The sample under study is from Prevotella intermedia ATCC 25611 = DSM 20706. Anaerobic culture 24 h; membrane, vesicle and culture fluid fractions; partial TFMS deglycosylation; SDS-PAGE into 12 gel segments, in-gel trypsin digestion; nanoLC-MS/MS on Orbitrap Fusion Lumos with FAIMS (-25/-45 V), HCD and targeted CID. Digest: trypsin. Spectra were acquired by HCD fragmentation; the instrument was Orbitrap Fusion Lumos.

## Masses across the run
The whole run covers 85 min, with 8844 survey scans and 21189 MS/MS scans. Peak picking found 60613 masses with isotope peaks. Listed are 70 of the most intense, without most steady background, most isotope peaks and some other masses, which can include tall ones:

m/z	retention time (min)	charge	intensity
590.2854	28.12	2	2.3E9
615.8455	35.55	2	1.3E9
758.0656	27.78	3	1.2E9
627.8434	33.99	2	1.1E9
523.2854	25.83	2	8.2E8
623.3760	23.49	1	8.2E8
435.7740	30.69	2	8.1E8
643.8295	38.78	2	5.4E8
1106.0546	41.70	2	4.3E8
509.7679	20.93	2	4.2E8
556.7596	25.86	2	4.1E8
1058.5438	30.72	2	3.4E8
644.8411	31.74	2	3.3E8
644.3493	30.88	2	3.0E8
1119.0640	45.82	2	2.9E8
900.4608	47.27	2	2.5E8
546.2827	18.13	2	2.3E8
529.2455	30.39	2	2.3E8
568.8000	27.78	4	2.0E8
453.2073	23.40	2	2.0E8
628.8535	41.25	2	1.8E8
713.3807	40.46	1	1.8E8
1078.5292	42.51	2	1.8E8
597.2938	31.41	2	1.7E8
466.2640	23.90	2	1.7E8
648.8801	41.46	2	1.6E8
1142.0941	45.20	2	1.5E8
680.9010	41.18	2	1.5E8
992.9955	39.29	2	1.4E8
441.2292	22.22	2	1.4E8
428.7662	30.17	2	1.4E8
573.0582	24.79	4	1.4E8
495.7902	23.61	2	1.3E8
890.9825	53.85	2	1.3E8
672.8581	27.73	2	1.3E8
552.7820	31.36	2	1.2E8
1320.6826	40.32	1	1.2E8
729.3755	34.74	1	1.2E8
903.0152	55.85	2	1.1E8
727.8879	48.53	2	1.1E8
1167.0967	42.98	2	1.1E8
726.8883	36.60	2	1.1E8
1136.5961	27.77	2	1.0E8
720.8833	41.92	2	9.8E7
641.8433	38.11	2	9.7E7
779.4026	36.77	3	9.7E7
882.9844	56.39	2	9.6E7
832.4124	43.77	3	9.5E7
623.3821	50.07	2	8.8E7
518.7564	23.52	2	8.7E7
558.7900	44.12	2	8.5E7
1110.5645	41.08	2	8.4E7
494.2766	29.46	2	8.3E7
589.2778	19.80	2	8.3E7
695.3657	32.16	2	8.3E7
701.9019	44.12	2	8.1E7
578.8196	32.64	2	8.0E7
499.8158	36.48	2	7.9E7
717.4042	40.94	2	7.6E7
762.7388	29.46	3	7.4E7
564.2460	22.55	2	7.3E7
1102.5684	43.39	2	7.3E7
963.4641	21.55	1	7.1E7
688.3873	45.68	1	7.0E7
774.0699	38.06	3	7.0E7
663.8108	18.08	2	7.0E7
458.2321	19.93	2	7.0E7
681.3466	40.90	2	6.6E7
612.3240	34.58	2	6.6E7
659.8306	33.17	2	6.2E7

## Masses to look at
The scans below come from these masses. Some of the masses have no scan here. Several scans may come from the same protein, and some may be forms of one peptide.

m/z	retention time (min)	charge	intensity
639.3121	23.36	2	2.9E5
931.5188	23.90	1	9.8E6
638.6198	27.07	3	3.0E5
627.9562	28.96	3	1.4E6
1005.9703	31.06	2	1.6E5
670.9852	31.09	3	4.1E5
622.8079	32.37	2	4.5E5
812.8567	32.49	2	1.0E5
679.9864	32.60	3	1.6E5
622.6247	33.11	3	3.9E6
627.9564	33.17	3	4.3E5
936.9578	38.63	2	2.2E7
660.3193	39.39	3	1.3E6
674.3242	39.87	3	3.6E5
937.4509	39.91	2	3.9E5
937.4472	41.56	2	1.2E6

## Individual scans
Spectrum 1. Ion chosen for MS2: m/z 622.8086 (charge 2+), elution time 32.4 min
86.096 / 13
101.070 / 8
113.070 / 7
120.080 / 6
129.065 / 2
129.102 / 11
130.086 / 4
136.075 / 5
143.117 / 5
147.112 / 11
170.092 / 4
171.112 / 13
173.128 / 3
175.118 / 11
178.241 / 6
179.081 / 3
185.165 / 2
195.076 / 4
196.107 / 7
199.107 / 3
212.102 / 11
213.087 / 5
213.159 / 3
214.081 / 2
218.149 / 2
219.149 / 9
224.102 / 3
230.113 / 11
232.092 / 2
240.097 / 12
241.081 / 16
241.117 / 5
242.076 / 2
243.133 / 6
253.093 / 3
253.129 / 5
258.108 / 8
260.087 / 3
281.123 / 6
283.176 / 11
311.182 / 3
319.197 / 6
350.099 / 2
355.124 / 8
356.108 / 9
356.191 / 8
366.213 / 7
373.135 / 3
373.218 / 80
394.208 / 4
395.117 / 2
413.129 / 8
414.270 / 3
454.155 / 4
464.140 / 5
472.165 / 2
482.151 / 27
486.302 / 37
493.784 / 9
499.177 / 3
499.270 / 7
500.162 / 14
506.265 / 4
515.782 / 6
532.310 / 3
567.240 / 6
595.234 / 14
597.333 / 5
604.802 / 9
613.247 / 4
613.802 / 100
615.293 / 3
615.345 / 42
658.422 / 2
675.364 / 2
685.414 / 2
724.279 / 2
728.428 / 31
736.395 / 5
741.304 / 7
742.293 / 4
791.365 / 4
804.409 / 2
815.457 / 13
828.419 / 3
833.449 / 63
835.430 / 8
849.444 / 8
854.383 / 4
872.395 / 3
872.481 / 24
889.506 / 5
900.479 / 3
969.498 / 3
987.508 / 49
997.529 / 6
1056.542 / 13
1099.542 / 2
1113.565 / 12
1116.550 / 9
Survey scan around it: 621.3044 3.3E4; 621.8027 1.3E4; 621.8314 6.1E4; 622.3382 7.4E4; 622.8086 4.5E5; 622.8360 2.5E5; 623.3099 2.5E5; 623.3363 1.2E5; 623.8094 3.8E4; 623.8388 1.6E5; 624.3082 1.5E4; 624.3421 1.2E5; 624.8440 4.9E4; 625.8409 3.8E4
Call: QEDGSLEIPTR (very strong, 99%)
Annotated peaks:
mz,ion
175.118,y1
373.218,y3
486.302,y4
615.345,y5
728.428,y6
815.457,y7
872.481,y8
987.508,y9
1116.550,y10
258.108,b2
373.135,b3
872.395,b8
356.191,y3-NH3
597.333,y5-H2O
969.498,y9-H2O
240.097,b2-H2O
241.081,b2-NH3
355.124,b3-H2O
356.108,b3-NH3
413.129,b4-NH3
499.177,b5-H2O
500.162,b5-NH3
613.247,b6-NH3
741.304,b7-H2O
742.293,b7-NH3
854.383,b8-H2O
101.070,a1
230.113,a2
613.802,precursor-H2O++
171.112,PT-CO internal
199.107,PT internal
242.076,DGS-H2O internal
243.133,LE internal
260.087,DGS internal
86.096,immonium L/I

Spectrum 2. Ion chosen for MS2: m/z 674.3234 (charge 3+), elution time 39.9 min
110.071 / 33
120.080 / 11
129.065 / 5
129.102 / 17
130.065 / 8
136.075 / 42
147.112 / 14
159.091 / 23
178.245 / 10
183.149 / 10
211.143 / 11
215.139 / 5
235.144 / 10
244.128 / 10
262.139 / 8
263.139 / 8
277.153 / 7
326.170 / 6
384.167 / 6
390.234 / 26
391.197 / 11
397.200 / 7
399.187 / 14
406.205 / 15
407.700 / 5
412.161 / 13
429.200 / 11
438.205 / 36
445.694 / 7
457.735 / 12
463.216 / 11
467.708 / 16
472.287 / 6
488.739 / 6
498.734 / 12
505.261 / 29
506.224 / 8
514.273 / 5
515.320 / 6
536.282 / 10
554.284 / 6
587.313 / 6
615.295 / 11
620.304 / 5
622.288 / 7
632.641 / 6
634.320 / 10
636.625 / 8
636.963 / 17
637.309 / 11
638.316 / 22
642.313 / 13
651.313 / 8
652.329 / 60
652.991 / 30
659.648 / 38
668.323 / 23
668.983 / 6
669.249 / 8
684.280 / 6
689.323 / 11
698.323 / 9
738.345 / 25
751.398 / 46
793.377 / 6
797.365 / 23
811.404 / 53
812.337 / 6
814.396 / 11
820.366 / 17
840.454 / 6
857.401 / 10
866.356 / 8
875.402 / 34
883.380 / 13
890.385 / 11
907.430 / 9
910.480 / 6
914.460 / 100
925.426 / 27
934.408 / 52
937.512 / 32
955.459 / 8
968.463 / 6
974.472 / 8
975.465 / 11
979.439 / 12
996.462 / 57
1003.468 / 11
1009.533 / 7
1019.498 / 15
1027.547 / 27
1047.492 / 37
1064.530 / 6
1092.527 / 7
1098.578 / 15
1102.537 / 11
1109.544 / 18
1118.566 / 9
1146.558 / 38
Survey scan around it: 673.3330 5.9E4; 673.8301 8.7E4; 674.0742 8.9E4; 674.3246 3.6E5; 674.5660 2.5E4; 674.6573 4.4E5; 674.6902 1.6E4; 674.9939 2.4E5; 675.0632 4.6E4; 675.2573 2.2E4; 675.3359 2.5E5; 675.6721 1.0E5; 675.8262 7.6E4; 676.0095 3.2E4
Call: (+26)-TREEFMNLVHSDTM(ox)RI (weak, 40%)
Annotated peaks:
mz,ion
536.282,y4
651.313,y5
738.345,y6
875.402,y7
438.205,y7++
974.472,y8
689.323,b5
820.366,b6
934.408,b7
467.708,b7++
1047.492,b8
1146.558,b9
642.313,b10++
472.287,y4-CH4SO
587.313,y5-CH4SO
811.404,y7-CH4SO
857.401,y7-H2O
406.205,y7-CH4SO++
429.200,y7-H2O++
1019.498,a8
1118.566,a9
652.991,precursor-CH4SO+++
668.323,precursor-H2O+++
110.071,immonium H
120.080,immonium F

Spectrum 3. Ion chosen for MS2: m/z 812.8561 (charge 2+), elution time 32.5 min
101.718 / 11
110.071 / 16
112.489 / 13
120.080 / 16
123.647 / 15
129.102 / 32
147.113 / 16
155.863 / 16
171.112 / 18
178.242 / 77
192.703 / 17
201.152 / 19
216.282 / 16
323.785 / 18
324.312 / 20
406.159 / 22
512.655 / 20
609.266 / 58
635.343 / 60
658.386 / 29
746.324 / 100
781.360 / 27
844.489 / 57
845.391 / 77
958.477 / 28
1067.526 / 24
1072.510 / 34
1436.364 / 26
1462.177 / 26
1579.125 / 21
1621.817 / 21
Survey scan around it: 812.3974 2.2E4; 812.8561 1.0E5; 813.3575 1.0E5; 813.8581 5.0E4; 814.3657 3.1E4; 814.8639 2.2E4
Call: EEFM(ox)NLVHSDTMR (very strong, 99%)
Annotated peaks:
mz,ion
609.266,y5
746.324,y6
845.391,y7
958.477,y8
1072.510,y9
406.159,b3
110.071,immonium H
120.080,immonium F

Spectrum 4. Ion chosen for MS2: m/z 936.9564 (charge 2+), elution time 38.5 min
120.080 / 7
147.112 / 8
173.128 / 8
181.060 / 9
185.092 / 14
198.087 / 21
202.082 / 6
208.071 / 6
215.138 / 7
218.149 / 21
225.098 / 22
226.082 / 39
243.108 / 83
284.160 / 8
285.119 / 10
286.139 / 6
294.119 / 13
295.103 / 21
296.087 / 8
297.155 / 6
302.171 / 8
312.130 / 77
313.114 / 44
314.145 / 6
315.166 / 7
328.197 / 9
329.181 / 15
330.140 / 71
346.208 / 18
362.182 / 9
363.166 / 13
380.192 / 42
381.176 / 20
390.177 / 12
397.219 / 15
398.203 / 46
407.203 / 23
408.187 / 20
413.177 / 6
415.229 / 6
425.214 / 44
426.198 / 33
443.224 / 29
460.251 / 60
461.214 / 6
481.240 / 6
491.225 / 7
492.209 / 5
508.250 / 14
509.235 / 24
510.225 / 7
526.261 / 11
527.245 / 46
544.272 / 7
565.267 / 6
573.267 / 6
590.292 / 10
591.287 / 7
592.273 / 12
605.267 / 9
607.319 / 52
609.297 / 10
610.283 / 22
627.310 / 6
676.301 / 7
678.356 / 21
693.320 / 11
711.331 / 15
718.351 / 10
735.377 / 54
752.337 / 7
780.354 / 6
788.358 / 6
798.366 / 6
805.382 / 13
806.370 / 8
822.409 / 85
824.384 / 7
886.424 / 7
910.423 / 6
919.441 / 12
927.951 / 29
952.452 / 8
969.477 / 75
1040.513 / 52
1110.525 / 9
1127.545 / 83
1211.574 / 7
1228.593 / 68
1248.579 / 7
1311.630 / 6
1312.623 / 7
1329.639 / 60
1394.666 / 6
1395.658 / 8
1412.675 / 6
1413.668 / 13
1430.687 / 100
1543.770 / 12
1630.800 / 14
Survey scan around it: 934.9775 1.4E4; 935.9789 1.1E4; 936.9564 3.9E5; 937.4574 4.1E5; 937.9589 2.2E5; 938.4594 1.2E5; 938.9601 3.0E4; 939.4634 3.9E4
Call: QNSITTTSAFSGAFNQAK (very strong, 99%)
Annotated peaks:
mz,ion
147.112,y1
218.149,y2
346.208,y3
460.251,y4
607.319,y5
678.356,y6
735.377,y7
822.409,y8
969.477,y9
1040.513,y10
1127.545,y11
1228.593,y12
1329.639,y13
1430.687,y14
1543.770,y15
1630.800,y16
243.108,b2
330.140,b3
443.224,b4
544.272,b5
1413.668,b14
328.197,y3-H2O
329.181,y3-NH3
590.292,y5-NH3
718.351,y7-NH3
805.382,y8-NH3
952.452,y9-NH3
1110.525,y11-NH3
1211.574,y12-NH3
1311.630,y13-H2O
1312.623,y13-NH3
1412.675,y14-H2O
225.098,b2-H2O
226.082,b2-NH3
312.130,b3-H2O
313.114,b3-NH3
425.214,b4-H2O
426.198,b4-NH3
526.261,b5-H2O
527.245,b5-NH3
627.310,b6-H2O
886.424,b9-H2O
1248.579,b13-H2O
1395.658,b14-H2O
415.229,a4
927.951,precursor-H2O++
202.082,NS internal
215.138,IT internal
284.160,SIT-H2O internal
297.155,NSI-H2O internal
302.171,SIT internal
314.145,NQA internal
315.166,NSI internal
363.166,AFSG internal
390.177,FNQ internal
461.214,AFNQ internal
120.080,immonium F

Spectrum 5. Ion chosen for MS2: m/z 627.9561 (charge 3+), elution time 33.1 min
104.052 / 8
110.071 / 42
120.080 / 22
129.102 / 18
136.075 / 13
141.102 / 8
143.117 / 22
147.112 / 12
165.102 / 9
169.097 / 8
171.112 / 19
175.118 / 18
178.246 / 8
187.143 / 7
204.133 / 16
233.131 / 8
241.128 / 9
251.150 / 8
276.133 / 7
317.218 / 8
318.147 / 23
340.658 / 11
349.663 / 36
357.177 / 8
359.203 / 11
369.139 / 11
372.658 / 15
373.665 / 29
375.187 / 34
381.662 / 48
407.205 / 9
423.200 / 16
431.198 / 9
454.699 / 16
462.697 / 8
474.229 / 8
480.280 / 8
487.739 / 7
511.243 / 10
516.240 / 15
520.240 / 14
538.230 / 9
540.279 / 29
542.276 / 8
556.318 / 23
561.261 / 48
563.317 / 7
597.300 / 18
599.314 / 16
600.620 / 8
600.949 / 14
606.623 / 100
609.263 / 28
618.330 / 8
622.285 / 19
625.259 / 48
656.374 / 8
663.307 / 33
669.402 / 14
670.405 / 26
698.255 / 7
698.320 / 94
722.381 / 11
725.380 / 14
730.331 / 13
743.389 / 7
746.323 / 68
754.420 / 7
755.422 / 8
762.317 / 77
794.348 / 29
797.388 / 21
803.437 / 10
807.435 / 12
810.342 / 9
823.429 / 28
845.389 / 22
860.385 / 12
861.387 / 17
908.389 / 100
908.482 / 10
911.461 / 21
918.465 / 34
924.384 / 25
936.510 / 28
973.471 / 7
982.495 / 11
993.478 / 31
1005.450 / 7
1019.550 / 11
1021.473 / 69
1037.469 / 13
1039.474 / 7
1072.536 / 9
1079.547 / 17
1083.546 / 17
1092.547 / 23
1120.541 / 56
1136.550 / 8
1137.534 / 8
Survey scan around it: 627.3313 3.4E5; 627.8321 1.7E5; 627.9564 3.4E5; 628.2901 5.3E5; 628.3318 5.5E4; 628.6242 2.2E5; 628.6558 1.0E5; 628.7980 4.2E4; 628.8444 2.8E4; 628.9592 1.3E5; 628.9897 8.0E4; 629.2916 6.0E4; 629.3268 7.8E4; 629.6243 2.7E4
Call: TREEFMNLVHSDTM(ox)R (very strong, 99%)
Annotated peaks:
mz,ion
175.118,y1
423.200,y3
538.230,y4
625.259,y5
762.317,y6
381.662,y6++
861.387,y7
431.198,y7++
487.739,y8++
516.240,b4
663.307,b5
794.348,b6
908.389,b7
454.699,b7++
1021.473,b8
511.243,b8++
1120.541,b9
730.331,b12++
474.229,y4-CH4SO
561.261,y5-CH4SO
698.320,y6-CH4SO
349.663,y6-CH4SO++
372.658,y6-H2O++
797.388,y7-CH4SO
241.128,b2-NH3
359.203,a3
993.478,a8
1092.547,a9
606.623,precursor-CH4SO+++
622.285,precursor-NH3+++
104.052,immonium M
110.071,immonium H
120.080,immonium F

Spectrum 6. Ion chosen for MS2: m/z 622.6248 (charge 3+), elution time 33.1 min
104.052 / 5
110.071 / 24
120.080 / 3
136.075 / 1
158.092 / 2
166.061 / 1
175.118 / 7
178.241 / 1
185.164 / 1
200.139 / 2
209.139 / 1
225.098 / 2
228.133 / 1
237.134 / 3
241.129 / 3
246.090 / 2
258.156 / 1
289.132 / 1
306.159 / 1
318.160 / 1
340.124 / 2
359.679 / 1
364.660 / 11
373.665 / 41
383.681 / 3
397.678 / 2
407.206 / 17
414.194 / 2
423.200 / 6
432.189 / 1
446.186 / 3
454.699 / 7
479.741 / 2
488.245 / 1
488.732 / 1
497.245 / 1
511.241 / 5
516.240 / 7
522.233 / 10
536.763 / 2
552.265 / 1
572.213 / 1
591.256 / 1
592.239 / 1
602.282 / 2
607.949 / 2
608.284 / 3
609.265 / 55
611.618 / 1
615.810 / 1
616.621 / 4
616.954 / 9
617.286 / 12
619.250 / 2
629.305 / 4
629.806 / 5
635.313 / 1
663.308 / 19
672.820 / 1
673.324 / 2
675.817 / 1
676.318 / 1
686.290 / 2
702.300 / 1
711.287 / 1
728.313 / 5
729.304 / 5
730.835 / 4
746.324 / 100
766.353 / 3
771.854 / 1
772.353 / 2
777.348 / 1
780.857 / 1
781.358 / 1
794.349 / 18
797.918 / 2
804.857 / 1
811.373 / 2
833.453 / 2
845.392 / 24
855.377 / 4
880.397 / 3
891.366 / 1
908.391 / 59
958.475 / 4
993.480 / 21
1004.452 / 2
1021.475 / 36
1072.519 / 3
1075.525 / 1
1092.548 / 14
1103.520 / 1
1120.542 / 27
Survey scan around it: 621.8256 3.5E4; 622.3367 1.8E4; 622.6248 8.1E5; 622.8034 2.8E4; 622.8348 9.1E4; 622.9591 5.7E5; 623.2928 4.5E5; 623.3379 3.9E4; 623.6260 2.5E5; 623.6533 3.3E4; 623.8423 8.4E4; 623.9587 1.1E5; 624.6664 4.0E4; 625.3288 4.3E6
Against scan 5, this peptide measures about 15.99 Da lighter. The peaks in common include scan 5's b5, b6, b7, b7++, b8, b8++, b9 and y1. Shifted by that mass, divided by the ion's charge: scan 5's y3 to 407.206, y4 to 522.233, y5 to 609.265, y6 to 746.324, y6++ to 373.665.
Call: TREEFMNLVHSDTMR (very strong, 99%)
Annotated peaks:
mz,ion
175.118,y1
306.159,y2
407.206,y3
522.233,y4
609.265,y5
746.324,y6
373.665,y6++
845.392,y7
423.200,y7++
958.475,y8
479.741,y8++
1072.519,y9
536.763,y9++
602.282,y10++
675.817,y11++
804.857,y13++
258.156,b2
516.240,b4
663.308,b5
794.349,b6
397.678,b6++
908.391,b7
454.699,b7++
1021.475,b8
511.241,b8++
1120.542,b9
629.305,b10++
672.820,b11++
780.857,b13++
158.092,y1-NH3
289.132,y2-NH3
591.256,y5-H2O
592.239,y5-NH3
728.313,y6-H2O
364.660,y6-H2O++
414.194,y7-H2O++
241.129,b2-NH3
891.366,b7-NH3
446.186,b7-NH3++
1004.452,b8-NH3
1103.520,b9-NH3
552.265,b9-NH3++
771.854,b13-H2O++
488.245,a4
635.313,a5
766.353,a6
880.397,a7
993.480,a8
1092.548,a9
616.621,precursor-H2O+++
616.954,precursor-NH3+++
200.139,NL-CO internal
209.139,VH-CO internal
225.098,HS internal
228.133,NL internal
237.134,VH internal
246.090,MN internal
340.124,HSD internal
104.052,immonium M
110.071,immonium H
120.080,immonium F
617.286,precursor-NH3+++ M+1
629.806,b10++ M+1
673.324,b11++ M+1
676.318,y11++ M+1
772.353,b13-H2O++ M+1
781.358,b13++ M+1

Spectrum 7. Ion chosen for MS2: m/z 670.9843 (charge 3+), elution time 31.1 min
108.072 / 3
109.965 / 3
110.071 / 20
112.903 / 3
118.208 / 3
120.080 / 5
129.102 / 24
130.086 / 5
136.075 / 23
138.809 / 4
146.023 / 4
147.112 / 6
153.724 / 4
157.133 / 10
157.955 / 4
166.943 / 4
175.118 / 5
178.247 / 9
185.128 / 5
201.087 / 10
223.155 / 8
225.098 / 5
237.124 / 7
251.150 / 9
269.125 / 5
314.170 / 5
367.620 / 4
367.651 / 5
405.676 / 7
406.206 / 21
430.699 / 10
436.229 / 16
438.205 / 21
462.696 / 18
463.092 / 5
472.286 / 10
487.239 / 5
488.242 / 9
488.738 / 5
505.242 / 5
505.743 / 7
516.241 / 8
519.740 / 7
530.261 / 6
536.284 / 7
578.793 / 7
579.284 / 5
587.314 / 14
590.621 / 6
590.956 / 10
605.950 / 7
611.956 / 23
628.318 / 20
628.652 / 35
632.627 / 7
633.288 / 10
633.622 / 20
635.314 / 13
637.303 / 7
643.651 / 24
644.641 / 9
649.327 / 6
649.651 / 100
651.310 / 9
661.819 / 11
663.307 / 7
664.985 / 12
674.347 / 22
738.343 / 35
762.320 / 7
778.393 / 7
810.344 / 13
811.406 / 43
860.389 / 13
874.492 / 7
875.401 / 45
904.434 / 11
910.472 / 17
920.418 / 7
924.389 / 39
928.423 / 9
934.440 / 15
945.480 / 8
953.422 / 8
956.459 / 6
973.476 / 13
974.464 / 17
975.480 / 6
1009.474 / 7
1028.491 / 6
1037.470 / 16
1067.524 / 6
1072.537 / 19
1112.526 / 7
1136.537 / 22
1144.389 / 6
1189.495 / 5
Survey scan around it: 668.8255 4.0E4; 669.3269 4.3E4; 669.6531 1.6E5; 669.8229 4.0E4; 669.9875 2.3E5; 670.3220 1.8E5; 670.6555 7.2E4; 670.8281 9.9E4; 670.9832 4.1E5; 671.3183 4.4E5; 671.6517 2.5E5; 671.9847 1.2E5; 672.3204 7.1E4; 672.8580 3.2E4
Against scan 5, this peptide measures about 129.08 Da heavier. Shared peaks include that scan's b4 and b5. Moved by the same mass: that scan's b7 to 1037.470 (b8 here).
Call: TREEFM(ox)NLVHSDTM(ox)RI (very strong, 99%)
Annotated peaks:
mz,ion
536.284,y4
651.310,y5
738.343,y6
875.401,y7
438.205,y7++
974.464,y8
516.241,b4
663.307,b5
810.344,b6
405.676,b6++
924.389,b7
462.696,b7++
1037.470,b8
1136.537,b9
637.303,b10++
472.286,y4-CH4SO
587.314,y5-CH4SO
674.347,y6-CH4SO
811.406,y7-CH4SO
406.206,y7-CH4SO++
910.472,y8-CH4SO
956.459,y8-H2O
860.389,b7-CH4SO
973.476,b8-CH4SO
1072.537,b9-CH4SO
488.242,a4
635.314,a5
1009.474,a8
649.651,precursor-CH4SO+++
664.985,precursor-H2O+++
110.071,immonium H
120.080,immonium F

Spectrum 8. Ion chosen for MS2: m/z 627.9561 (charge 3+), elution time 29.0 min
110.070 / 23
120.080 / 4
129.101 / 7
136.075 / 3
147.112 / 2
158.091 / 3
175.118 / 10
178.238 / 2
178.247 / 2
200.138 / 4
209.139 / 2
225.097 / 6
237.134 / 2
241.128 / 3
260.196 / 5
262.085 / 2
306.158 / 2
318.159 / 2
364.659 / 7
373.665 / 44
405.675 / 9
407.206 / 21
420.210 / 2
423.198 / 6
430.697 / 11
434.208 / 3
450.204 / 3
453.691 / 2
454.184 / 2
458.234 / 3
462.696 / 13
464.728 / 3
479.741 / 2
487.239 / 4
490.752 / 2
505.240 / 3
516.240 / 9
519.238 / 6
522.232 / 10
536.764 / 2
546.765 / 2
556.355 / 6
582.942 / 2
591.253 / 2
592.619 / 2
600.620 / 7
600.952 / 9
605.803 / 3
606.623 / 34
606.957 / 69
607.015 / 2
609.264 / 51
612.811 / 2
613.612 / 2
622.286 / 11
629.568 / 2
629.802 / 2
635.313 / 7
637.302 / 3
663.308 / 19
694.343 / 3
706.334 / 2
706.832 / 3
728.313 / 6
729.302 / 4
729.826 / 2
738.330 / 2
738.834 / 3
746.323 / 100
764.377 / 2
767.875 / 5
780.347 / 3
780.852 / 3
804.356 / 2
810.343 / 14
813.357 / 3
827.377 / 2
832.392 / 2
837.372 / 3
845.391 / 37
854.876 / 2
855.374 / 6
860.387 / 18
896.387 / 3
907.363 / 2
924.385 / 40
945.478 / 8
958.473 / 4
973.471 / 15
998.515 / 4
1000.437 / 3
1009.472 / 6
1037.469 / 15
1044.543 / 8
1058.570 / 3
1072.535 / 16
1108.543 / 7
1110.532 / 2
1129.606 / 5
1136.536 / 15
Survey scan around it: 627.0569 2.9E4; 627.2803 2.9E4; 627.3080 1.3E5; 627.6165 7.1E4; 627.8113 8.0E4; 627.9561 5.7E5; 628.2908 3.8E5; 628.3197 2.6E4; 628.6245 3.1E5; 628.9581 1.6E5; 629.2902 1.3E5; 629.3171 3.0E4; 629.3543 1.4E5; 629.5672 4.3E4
Same precursor as scan 5, but 4 min earlier. A modification may sit on another residue here, which would move the fragments between the two sites. Recurring here: scan 5's b4, b5 and y1.
Call: TREEFM(ox)NLVHSDTMR (very strong, 99%)
Annotated peaks:
mz,ion
175.118,y1
306.158,y2
407.206,y3
522.232,y4
609.264,y5
746.323,y6
373.665,y6++
845.391,y7
423.198,y7++
958.473,y8
479.741,y8++
536.764,y9++
516.240,b4
663.308,b5
810.343,b6
405.675,b6++
924.385,b7
462.696,b7++
1037.469,b8
519.238,b8++
1136.536,b9
637.302,b10++
738.330,b12++
158.091,y1-NH3
591.253,y5-H2O
728.313,y6-H2O
729.302,y6-NH3
364.659,y6-H2O++
827.377,y7-H2O
241.128,b2-NH3
860.387,b7-CH4SO
907.363,b7-NH3
453.691,b7-H2O++
454.184,b7-NH3++
973.471,b8-CH4SO
1072.535,b9-CH4SO
780.347,b13-NH3++
635.313,a5
896.387,a7
1009.472,a8
1108.543,a9
606.623,precursor-CH4SO+++
622.286,precursor-NH3+++
209.139,VH-CO internal
225.097,HS internal
237.134,VH internal
262.085,M(ox)N internal
110.070,immonium H
120.080,immonium F
606.957,precursor-CH4SO+++ M+1
738.834,b12++ M+1
780.852,b13-NH3++ M+1

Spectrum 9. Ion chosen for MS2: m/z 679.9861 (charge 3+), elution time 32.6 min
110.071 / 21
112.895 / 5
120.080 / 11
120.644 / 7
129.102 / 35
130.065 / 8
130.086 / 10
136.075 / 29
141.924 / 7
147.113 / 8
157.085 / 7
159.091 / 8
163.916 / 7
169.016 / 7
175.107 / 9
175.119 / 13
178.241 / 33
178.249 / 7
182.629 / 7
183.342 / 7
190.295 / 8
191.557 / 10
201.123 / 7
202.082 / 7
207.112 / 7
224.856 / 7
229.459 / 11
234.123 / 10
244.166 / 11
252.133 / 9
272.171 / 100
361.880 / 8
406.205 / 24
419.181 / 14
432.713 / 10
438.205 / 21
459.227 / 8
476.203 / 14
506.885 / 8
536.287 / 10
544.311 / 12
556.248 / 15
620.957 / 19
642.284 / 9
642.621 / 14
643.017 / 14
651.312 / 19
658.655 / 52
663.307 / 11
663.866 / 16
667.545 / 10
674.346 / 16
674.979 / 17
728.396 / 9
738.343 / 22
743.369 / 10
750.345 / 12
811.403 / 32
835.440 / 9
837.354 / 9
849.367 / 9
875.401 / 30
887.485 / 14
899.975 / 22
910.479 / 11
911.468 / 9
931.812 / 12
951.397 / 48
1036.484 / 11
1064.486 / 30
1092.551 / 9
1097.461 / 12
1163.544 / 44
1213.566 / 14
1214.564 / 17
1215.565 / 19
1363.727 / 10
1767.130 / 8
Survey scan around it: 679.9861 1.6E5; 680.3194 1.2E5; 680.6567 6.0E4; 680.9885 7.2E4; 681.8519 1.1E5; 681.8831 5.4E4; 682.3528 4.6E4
Call: no peptide assigned

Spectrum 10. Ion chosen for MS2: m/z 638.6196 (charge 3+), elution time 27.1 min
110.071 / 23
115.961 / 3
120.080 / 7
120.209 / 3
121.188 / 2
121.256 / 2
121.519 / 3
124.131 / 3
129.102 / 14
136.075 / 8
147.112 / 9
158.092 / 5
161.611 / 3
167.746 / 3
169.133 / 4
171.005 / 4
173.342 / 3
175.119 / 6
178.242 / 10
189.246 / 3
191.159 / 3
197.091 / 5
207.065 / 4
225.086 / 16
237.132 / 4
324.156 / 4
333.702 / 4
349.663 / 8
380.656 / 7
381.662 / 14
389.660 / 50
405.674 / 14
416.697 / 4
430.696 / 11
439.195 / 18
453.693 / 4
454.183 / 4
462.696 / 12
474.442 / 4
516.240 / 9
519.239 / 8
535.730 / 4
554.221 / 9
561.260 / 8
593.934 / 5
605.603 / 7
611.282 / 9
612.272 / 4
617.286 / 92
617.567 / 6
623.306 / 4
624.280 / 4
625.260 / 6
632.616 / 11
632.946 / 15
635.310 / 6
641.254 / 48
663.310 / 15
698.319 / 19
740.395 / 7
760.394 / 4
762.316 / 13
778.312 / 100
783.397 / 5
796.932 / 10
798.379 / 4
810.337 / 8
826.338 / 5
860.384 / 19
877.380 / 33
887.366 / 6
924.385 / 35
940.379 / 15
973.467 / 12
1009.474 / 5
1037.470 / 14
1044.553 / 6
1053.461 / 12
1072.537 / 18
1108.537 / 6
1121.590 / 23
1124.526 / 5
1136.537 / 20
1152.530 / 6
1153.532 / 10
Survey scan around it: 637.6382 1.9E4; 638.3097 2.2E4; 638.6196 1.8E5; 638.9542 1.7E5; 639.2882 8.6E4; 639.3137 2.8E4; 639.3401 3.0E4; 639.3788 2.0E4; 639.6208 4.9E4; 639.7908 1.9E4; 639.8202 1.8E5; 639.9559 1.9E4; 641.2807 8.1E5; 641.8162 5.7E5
Compared with scan 5, the neutral mass is about 31.99 Da heavier. Recurring here: that scan's b4, b5 and y1.
Call: TREEFM(ox)NLVHSDTM(diox)R (strong, 85%)
Annotated peaks:
mz,ion
175.119,y1
439.195,y3
554.221,y4
641.254,y5
778.312,y6
389.660,y6++
877.380,y7
516.240,b4
663.310,b5
810.337,b6
405.674,b6++
924.385,b7
462.696,b7++
1037.470,b8
519.239,b8++
1136.537,b9
158.092,y1-NH3
380.656,y6-H2O++
860.384,b7-CH4SO
453.693,b7-H2O++
454.183,b7-NH3++
973.467,b8-CH4SO
1072.537,b9-CH4SO
635.310,a5
1009.474,a8
1108.537,a9
617.286,precursor-CH4SO+++
632.616,precursor-H2O+++
632.946,precursor-NH3+++
237.132,VH internal
110.071,immonium H
120.080,immonium F

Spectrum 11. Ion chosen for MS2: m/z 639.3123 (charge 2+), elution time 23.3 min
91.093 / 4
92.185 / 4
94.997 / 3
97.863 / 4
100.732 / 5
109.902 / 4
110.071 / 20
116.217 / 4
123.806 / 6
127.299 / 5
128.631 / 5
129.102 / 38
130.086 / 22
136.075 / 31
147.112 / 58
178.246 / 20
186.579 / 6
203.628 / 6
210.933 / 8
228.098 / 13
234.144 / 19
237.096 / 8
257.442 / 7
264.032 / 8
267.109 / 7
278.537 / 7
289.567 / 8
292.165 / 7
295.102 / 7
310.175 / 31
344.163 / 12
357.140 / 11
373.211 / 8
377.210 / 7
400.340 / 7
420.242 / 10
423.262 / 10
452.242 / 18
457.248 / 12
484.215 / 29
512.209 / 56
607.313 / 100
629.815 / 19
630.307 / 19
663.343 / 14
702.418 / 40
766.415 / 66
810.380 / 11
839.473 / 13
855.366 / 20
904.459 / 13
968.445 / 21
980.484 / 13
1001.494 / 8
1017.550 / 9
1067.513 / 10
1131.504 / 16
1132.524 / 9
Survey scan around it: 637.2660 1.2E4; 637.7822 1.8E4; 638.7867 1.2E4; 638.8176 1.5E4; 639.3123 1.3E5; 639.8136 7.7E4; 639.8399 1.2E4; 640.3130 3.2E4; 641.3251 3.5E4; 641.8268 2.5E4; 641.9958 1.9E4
Call: GSTEHPM(ox)VLYK (very strong, 99%)
Annotated peaks:
mz,ion
147.112,y1
310.175,y2
423.262,y3
766.415,y6
452.242,y7++
512.209,b5
855.366,b8
968.445,b9
1131.504,b10
129.102,y1-H2O
130.086,y1-NH3
292.165,y2-H2O
702.418,y6-CH4SO
839.473,y7-CH4SO
420.242,y7-CH4SO++
228.098,b3-H2O
357.140,b4-H2O
1067.513,b10-CH4SO
484.215,a5
607.313,precursor-CH4SO++
630.307,precursor-H2O++
267.109,EH internal
344.163,PM(ox)V internal
457.248,PM(ox)VL internal
110.071,immonium H
136.075,immonium Y

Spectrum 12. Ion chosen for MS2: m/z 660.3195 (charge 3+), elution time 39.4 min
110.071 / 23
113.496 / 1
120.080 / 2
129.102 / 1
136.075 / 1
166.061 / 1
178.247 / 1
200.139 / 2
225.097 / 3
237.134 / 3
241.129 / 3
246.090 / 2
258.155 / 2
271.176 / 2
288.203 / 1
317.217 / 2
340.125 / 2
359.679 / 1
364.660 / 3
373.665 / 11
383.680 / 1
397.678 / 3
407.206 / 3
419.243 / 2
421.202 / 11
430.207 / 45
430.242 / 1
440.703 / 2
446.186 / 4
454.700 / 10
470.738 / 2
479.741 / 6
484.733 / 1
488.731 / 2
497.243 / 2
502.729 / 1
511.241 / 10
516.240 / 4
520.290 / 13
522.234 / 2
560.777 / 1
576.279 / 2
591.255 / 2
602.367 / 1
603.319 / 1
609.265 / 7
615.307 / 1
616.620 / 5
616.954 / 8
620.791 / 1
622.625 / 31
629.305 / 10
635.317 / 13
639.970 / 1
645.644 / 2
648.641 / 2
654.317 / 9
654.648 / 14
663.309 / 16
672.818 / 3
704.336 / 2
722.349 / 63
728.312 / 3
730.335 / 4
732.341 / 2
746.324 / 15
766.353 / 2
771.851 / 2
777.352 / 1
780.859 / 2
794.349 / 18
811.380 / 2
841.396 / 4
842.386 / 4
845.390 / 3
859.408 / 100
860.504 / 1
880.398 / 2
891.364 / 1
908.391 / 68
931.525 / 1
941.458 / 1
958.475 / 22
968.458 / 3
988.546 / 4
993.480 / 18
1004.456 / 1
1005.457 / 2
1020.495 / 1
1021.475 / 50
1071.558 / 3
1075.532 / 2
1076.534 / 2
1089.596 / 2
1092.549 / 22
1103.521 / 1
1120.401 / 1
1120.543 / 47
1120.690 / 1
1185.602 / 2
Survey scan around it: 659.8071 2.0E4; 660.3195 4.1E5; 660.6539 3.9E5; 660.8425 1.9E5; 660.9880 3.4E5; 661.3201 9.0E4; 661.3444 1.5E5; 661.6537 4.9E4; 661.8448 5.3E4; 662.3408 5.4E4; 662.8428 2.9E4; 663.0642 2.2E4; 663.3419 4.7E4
Against scan 6, this peptide measures about 113.08 Da heavier. Shared peaks include scan 6's b7, b7++, b8, b8++, b9, b10++, b11++ and b13++. Shifted by that mass: that scan's y1 to 288.203 (y2 here), y2 to 419.243 (y3 here), y3 to 520.290 (y4 here), y4 to 635.317 (y5 here), y5 to 722.349 (y6 here).
Call: TREEFMNLVHSDTMRI (very strong, 99%)
Annotated peaks:
mz,ion
288.203,y2
419.243,y3
520.290,y4
635.317,y5
722.349,y6
859.408,y7
430.207,y7++
958.475,y8
479.741,y8++
1071.558,y9
1185.602,y10
258.155,b2
516.240,b4
663.309,b5
794.349,b6
397.678,b6++
908.391,b7
454.700,b7++
1021.475,b8
511.241,b8++
1120.543,b9
560.777,b9++
629.305,b10++
672.818,b11++
730.335,b12++
780.859,b13++
271.176,y2-NH3
704.336,y6-H2O
841.396,y7-H2O
842.386,y7-NH3
421.202,y7-H2O++
470.738,y8-H2O++
241.129,b2-NH3
891.364,b7-NH3
446.186,b7-NH3++
1004.456,b8-NH3
502.729,b8-NH3++
1103.521,b9-NH3
620.791,b10-NH3++
771.851,b13-H2O++
766.353,a6
880.398,a7
993.480,a8
1092.549,a9
654.317,precursor-H2O+++
654.648,precursor-NH3+++
225.097,HS internal
237.134,VH internal
246.090,MN internal
340.125,HSD internal
110.071,immonium H
120.080,immonium F
1005.457,b8-NH3 M+1

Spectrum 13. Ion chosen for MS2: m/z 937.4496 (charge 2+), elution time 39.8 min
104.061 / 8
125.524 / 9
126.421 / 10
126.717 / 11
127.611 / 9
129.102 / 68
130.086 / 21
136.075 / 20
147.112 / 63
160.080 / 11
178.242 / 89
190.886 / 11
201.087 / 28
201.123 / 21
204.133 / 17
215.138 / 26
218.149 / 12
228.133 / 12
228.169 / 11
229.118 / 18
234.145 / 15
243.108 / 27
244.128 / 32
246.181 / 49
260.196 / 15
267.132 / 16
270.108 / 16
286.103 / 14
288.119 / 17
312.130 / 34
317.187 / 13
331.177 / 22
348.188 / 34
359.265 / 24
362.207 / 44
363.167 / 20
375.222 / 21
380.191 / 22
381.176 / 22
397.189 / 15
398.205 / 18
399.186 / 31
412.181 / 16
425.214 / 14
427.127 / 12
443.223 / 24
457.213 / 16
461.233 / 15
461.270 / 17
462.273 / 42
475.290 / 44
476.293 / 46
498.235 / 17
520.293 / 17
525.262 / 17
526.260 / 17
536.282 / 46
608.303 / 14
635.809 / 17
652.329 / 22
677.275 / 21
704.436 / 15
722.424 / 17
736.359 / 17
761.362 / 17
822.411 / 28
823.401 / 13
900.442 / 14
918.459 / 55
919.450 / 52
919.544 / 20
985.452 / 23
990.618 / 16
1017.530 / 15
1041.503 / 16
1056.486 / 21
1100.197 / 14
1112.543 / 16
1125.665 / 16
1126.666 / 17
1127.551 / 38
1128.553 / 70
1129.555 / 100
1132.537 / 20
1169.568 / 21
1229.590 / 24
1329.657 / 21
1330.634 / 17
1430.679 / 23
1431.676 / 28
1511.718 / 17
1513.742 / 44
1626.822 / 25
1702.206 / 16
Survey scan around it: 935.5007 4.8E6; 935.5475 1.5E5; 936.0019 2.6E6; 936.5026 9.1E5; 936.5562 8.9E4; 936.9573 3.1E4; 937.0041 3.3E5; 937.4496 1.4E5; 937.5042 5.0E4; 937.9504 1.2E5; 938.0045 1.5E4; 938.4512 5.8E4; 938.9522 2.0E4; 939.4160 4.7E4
Relative to scan 4, this peptide measures about 0.99 Da heavier. Shared peaks include scan 4's b2, b4, y1 and y2. Moved by the same mass: scan 4's y4 to 461.233, y5 to 608.303, y7 to 736.359, y8 to 823.401, y10 to 1041.503.
Call: QNSITTTSAFSGAFNQ(deam)AK (moderate, 65%); else QNSITTTSAFSGAFN(deam)QAK (very weak, 35%)
The fragments leave the site open.
Annotated peaks under the best match:
mz,ion
147.112,y1
218.149,y2
461.233,y4
608.303,y5
736.359,y7
823.401,y8
1041.503,y10
1229.590,y12
1330.634,y13
1431.676,y14
243.108,b2
443.223,b4
129.102,y1-H2O
130.086,y1-NH3
201.123,y2-NH3
312.130,b3-H2O
425.214,b4-H2O
526.260,b5-H2O

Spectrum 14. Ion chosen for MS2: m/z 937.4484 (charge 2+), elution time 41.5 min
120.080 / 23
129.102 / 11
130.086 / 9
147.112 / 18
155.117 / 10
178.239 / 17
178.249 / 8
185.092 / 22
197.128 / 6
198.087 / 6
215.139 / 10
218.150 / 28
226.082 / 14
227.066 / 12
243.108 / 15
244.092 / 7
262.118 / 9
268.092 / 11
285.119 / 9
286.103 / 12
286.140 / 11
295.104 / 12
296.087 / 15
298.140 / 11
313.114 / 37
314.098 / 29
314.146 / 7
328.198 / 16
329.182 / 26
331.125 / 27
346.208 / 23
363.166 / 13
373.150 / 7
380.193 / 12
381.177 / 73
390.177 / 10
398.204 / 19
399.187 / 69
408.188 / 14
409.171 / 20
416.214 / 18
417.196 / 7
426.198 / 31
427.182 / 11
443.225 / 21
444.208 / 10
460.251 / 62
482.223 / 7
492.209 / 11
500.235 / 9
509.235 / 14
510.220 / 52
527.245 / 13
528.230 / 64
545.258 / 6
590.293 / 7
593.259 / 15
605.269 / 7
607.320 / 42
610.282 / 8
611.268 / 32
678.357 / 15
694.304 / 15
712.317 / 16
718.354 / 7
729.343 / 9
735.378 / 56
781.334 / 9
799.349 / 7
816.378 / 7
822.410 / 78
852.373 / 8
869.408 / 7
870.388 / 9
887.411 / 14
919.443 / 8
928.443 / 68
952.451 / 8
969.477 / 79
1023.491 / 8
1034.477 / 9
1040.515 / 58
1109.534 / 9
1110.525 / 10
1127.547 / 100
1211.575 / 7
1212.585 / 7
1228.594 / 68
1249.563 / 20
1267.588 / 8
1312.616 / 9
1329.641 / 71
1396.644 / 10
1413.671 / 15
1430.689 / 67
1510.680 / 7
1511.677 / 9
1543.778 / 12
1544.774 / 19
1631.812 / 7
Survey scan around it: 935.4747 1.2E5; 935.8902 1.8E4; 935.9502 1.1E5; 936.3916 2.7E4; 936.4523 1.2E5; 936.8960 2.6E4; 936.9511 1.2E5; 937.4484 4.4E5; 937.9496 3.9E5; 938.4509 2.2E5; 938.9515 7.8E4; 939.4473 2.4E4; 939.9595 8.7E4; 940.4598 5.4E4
Against scan 4, the neutral mass is about 0.98 Da heavier. The peaks in common include scan 4's y8, y9, y10, y11, y12, y13, y14 and y15. Moved by the same mass: that scan's b2 to 244.092, b3 to 331.125, b4 to 444.208, b5 to 545.258.
Call: QN(deam)SITTTSAFSGAFNQAK (strong, 95%)
Annotated peaks:
mz,ion
147.112,y1
218.150,y2
346.208,y3
460.251,y4
607.320,y5
678.357,y6
735.378,y7
822.410,y8
969.477,y9
1040.515,y10
1127.547,y11
1228.594,y12
1329.641,y13
1430.689,y14
1543.778,y15
244.092,b2
331.125,b3
444.208,b4
545.258,b5
1267.588,b13
129.102,y1-H2O
130.086,y1-NH3
328.198,y3-H2O
329.182,y3-NH3
443.225,y4-NH3
590.293,y5-NH3
718.354,y7-NH3
952.451,y9-NH3
1023.491,y10-NH3
1109.534,y11-H2O
1110.525,y11-NH3
1211.575,y12-NH3
1312.616,y13-NH3
1413.671,y14-NH3
226.082,b2-H2O
227.066,b2-NH3
313.114,b3-H2O
314.098,b3-NH3
426.198,b4-H2O
427.182,b4-NH3
527.245,b5-H2O
528.230,b5-NH3
729.343,b7-H2O
816.378,b8-H2O
887.411,b9-H2O
1034.477,b10-H2O
1249.563,b13-H2O
1396.644,b14-H2O
1510.680,b15-H2O
1511.677,b15-NH3
416.214,a4
928.443,precursor-H2O++
197.128,IT-H2O internal
215.139,IT internal
243.108,NQ internal
262.118,FN internal
314.146,NQA internal
363.166,AFSG internal
390.177,FNQ internal
417.196,N(deam)SIT internal
120.080,immonium F
1212.585,y12-NH3 M+1
1544.774,y15 M+1

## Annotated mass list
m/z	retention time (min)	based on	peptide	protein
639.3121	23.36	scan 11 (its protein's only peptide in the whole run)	GSTEHPM(ox)VLYK	Peptidyl-dipeptidase (A0A0S3UIF2) (rests on one peptide)
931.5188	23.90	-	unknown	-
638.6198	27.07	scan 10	TREEFM(ox)NLVHSDTM(diox)R	folE
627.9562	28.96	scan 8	TREEFM(ox)NLVHSDTMR	folE
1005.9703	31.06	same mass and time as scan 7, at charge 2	TREEFM(ox)NLVHSDTM(ox)RI	folE
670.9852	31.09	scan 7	TREEFM(ox)NLVHSDTM(ox)RI	folE
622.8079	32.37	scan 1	QEDGSLEIPTR	2-C-methyl-D-erythritol 4-phosphate cytidylyltransferase (A0A2G9IGG7)
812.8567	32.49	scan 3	EEFM(ox)NLVHSDTMR	folE
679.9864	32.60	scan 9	unknown	-
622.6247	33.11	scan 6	TREEFMNLVHSDTMR	folE
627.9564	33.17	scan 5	TREEFMNLVHSDTM(ox)R	folE
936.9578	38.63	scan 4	QNSITTTSAFSGAFNQAK	folE
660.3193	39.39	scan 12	TREEFMNLVHSDTMRI	folE
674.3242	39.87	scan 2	(+26)-TREEFMNLVHSDTM(ox)RI (only a guess)	folE, if the peptide is right
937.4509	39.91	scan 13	QNSITTTSAFSGAFNQ(deam)AK (site uncertain)	folE
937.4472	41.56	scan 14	QN(deam)SITTTSAFSGAFNQAK	folE

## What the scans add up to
- Scans 3, 4, 5, 6, 7, 8, 10, 12, 13 and 14: 4 peptides of GTP cyclohydrolase 1 (folE, A0A246EUP5). These scans cover residues 164-197 of its 197 residues. Scan 2 may belong here too.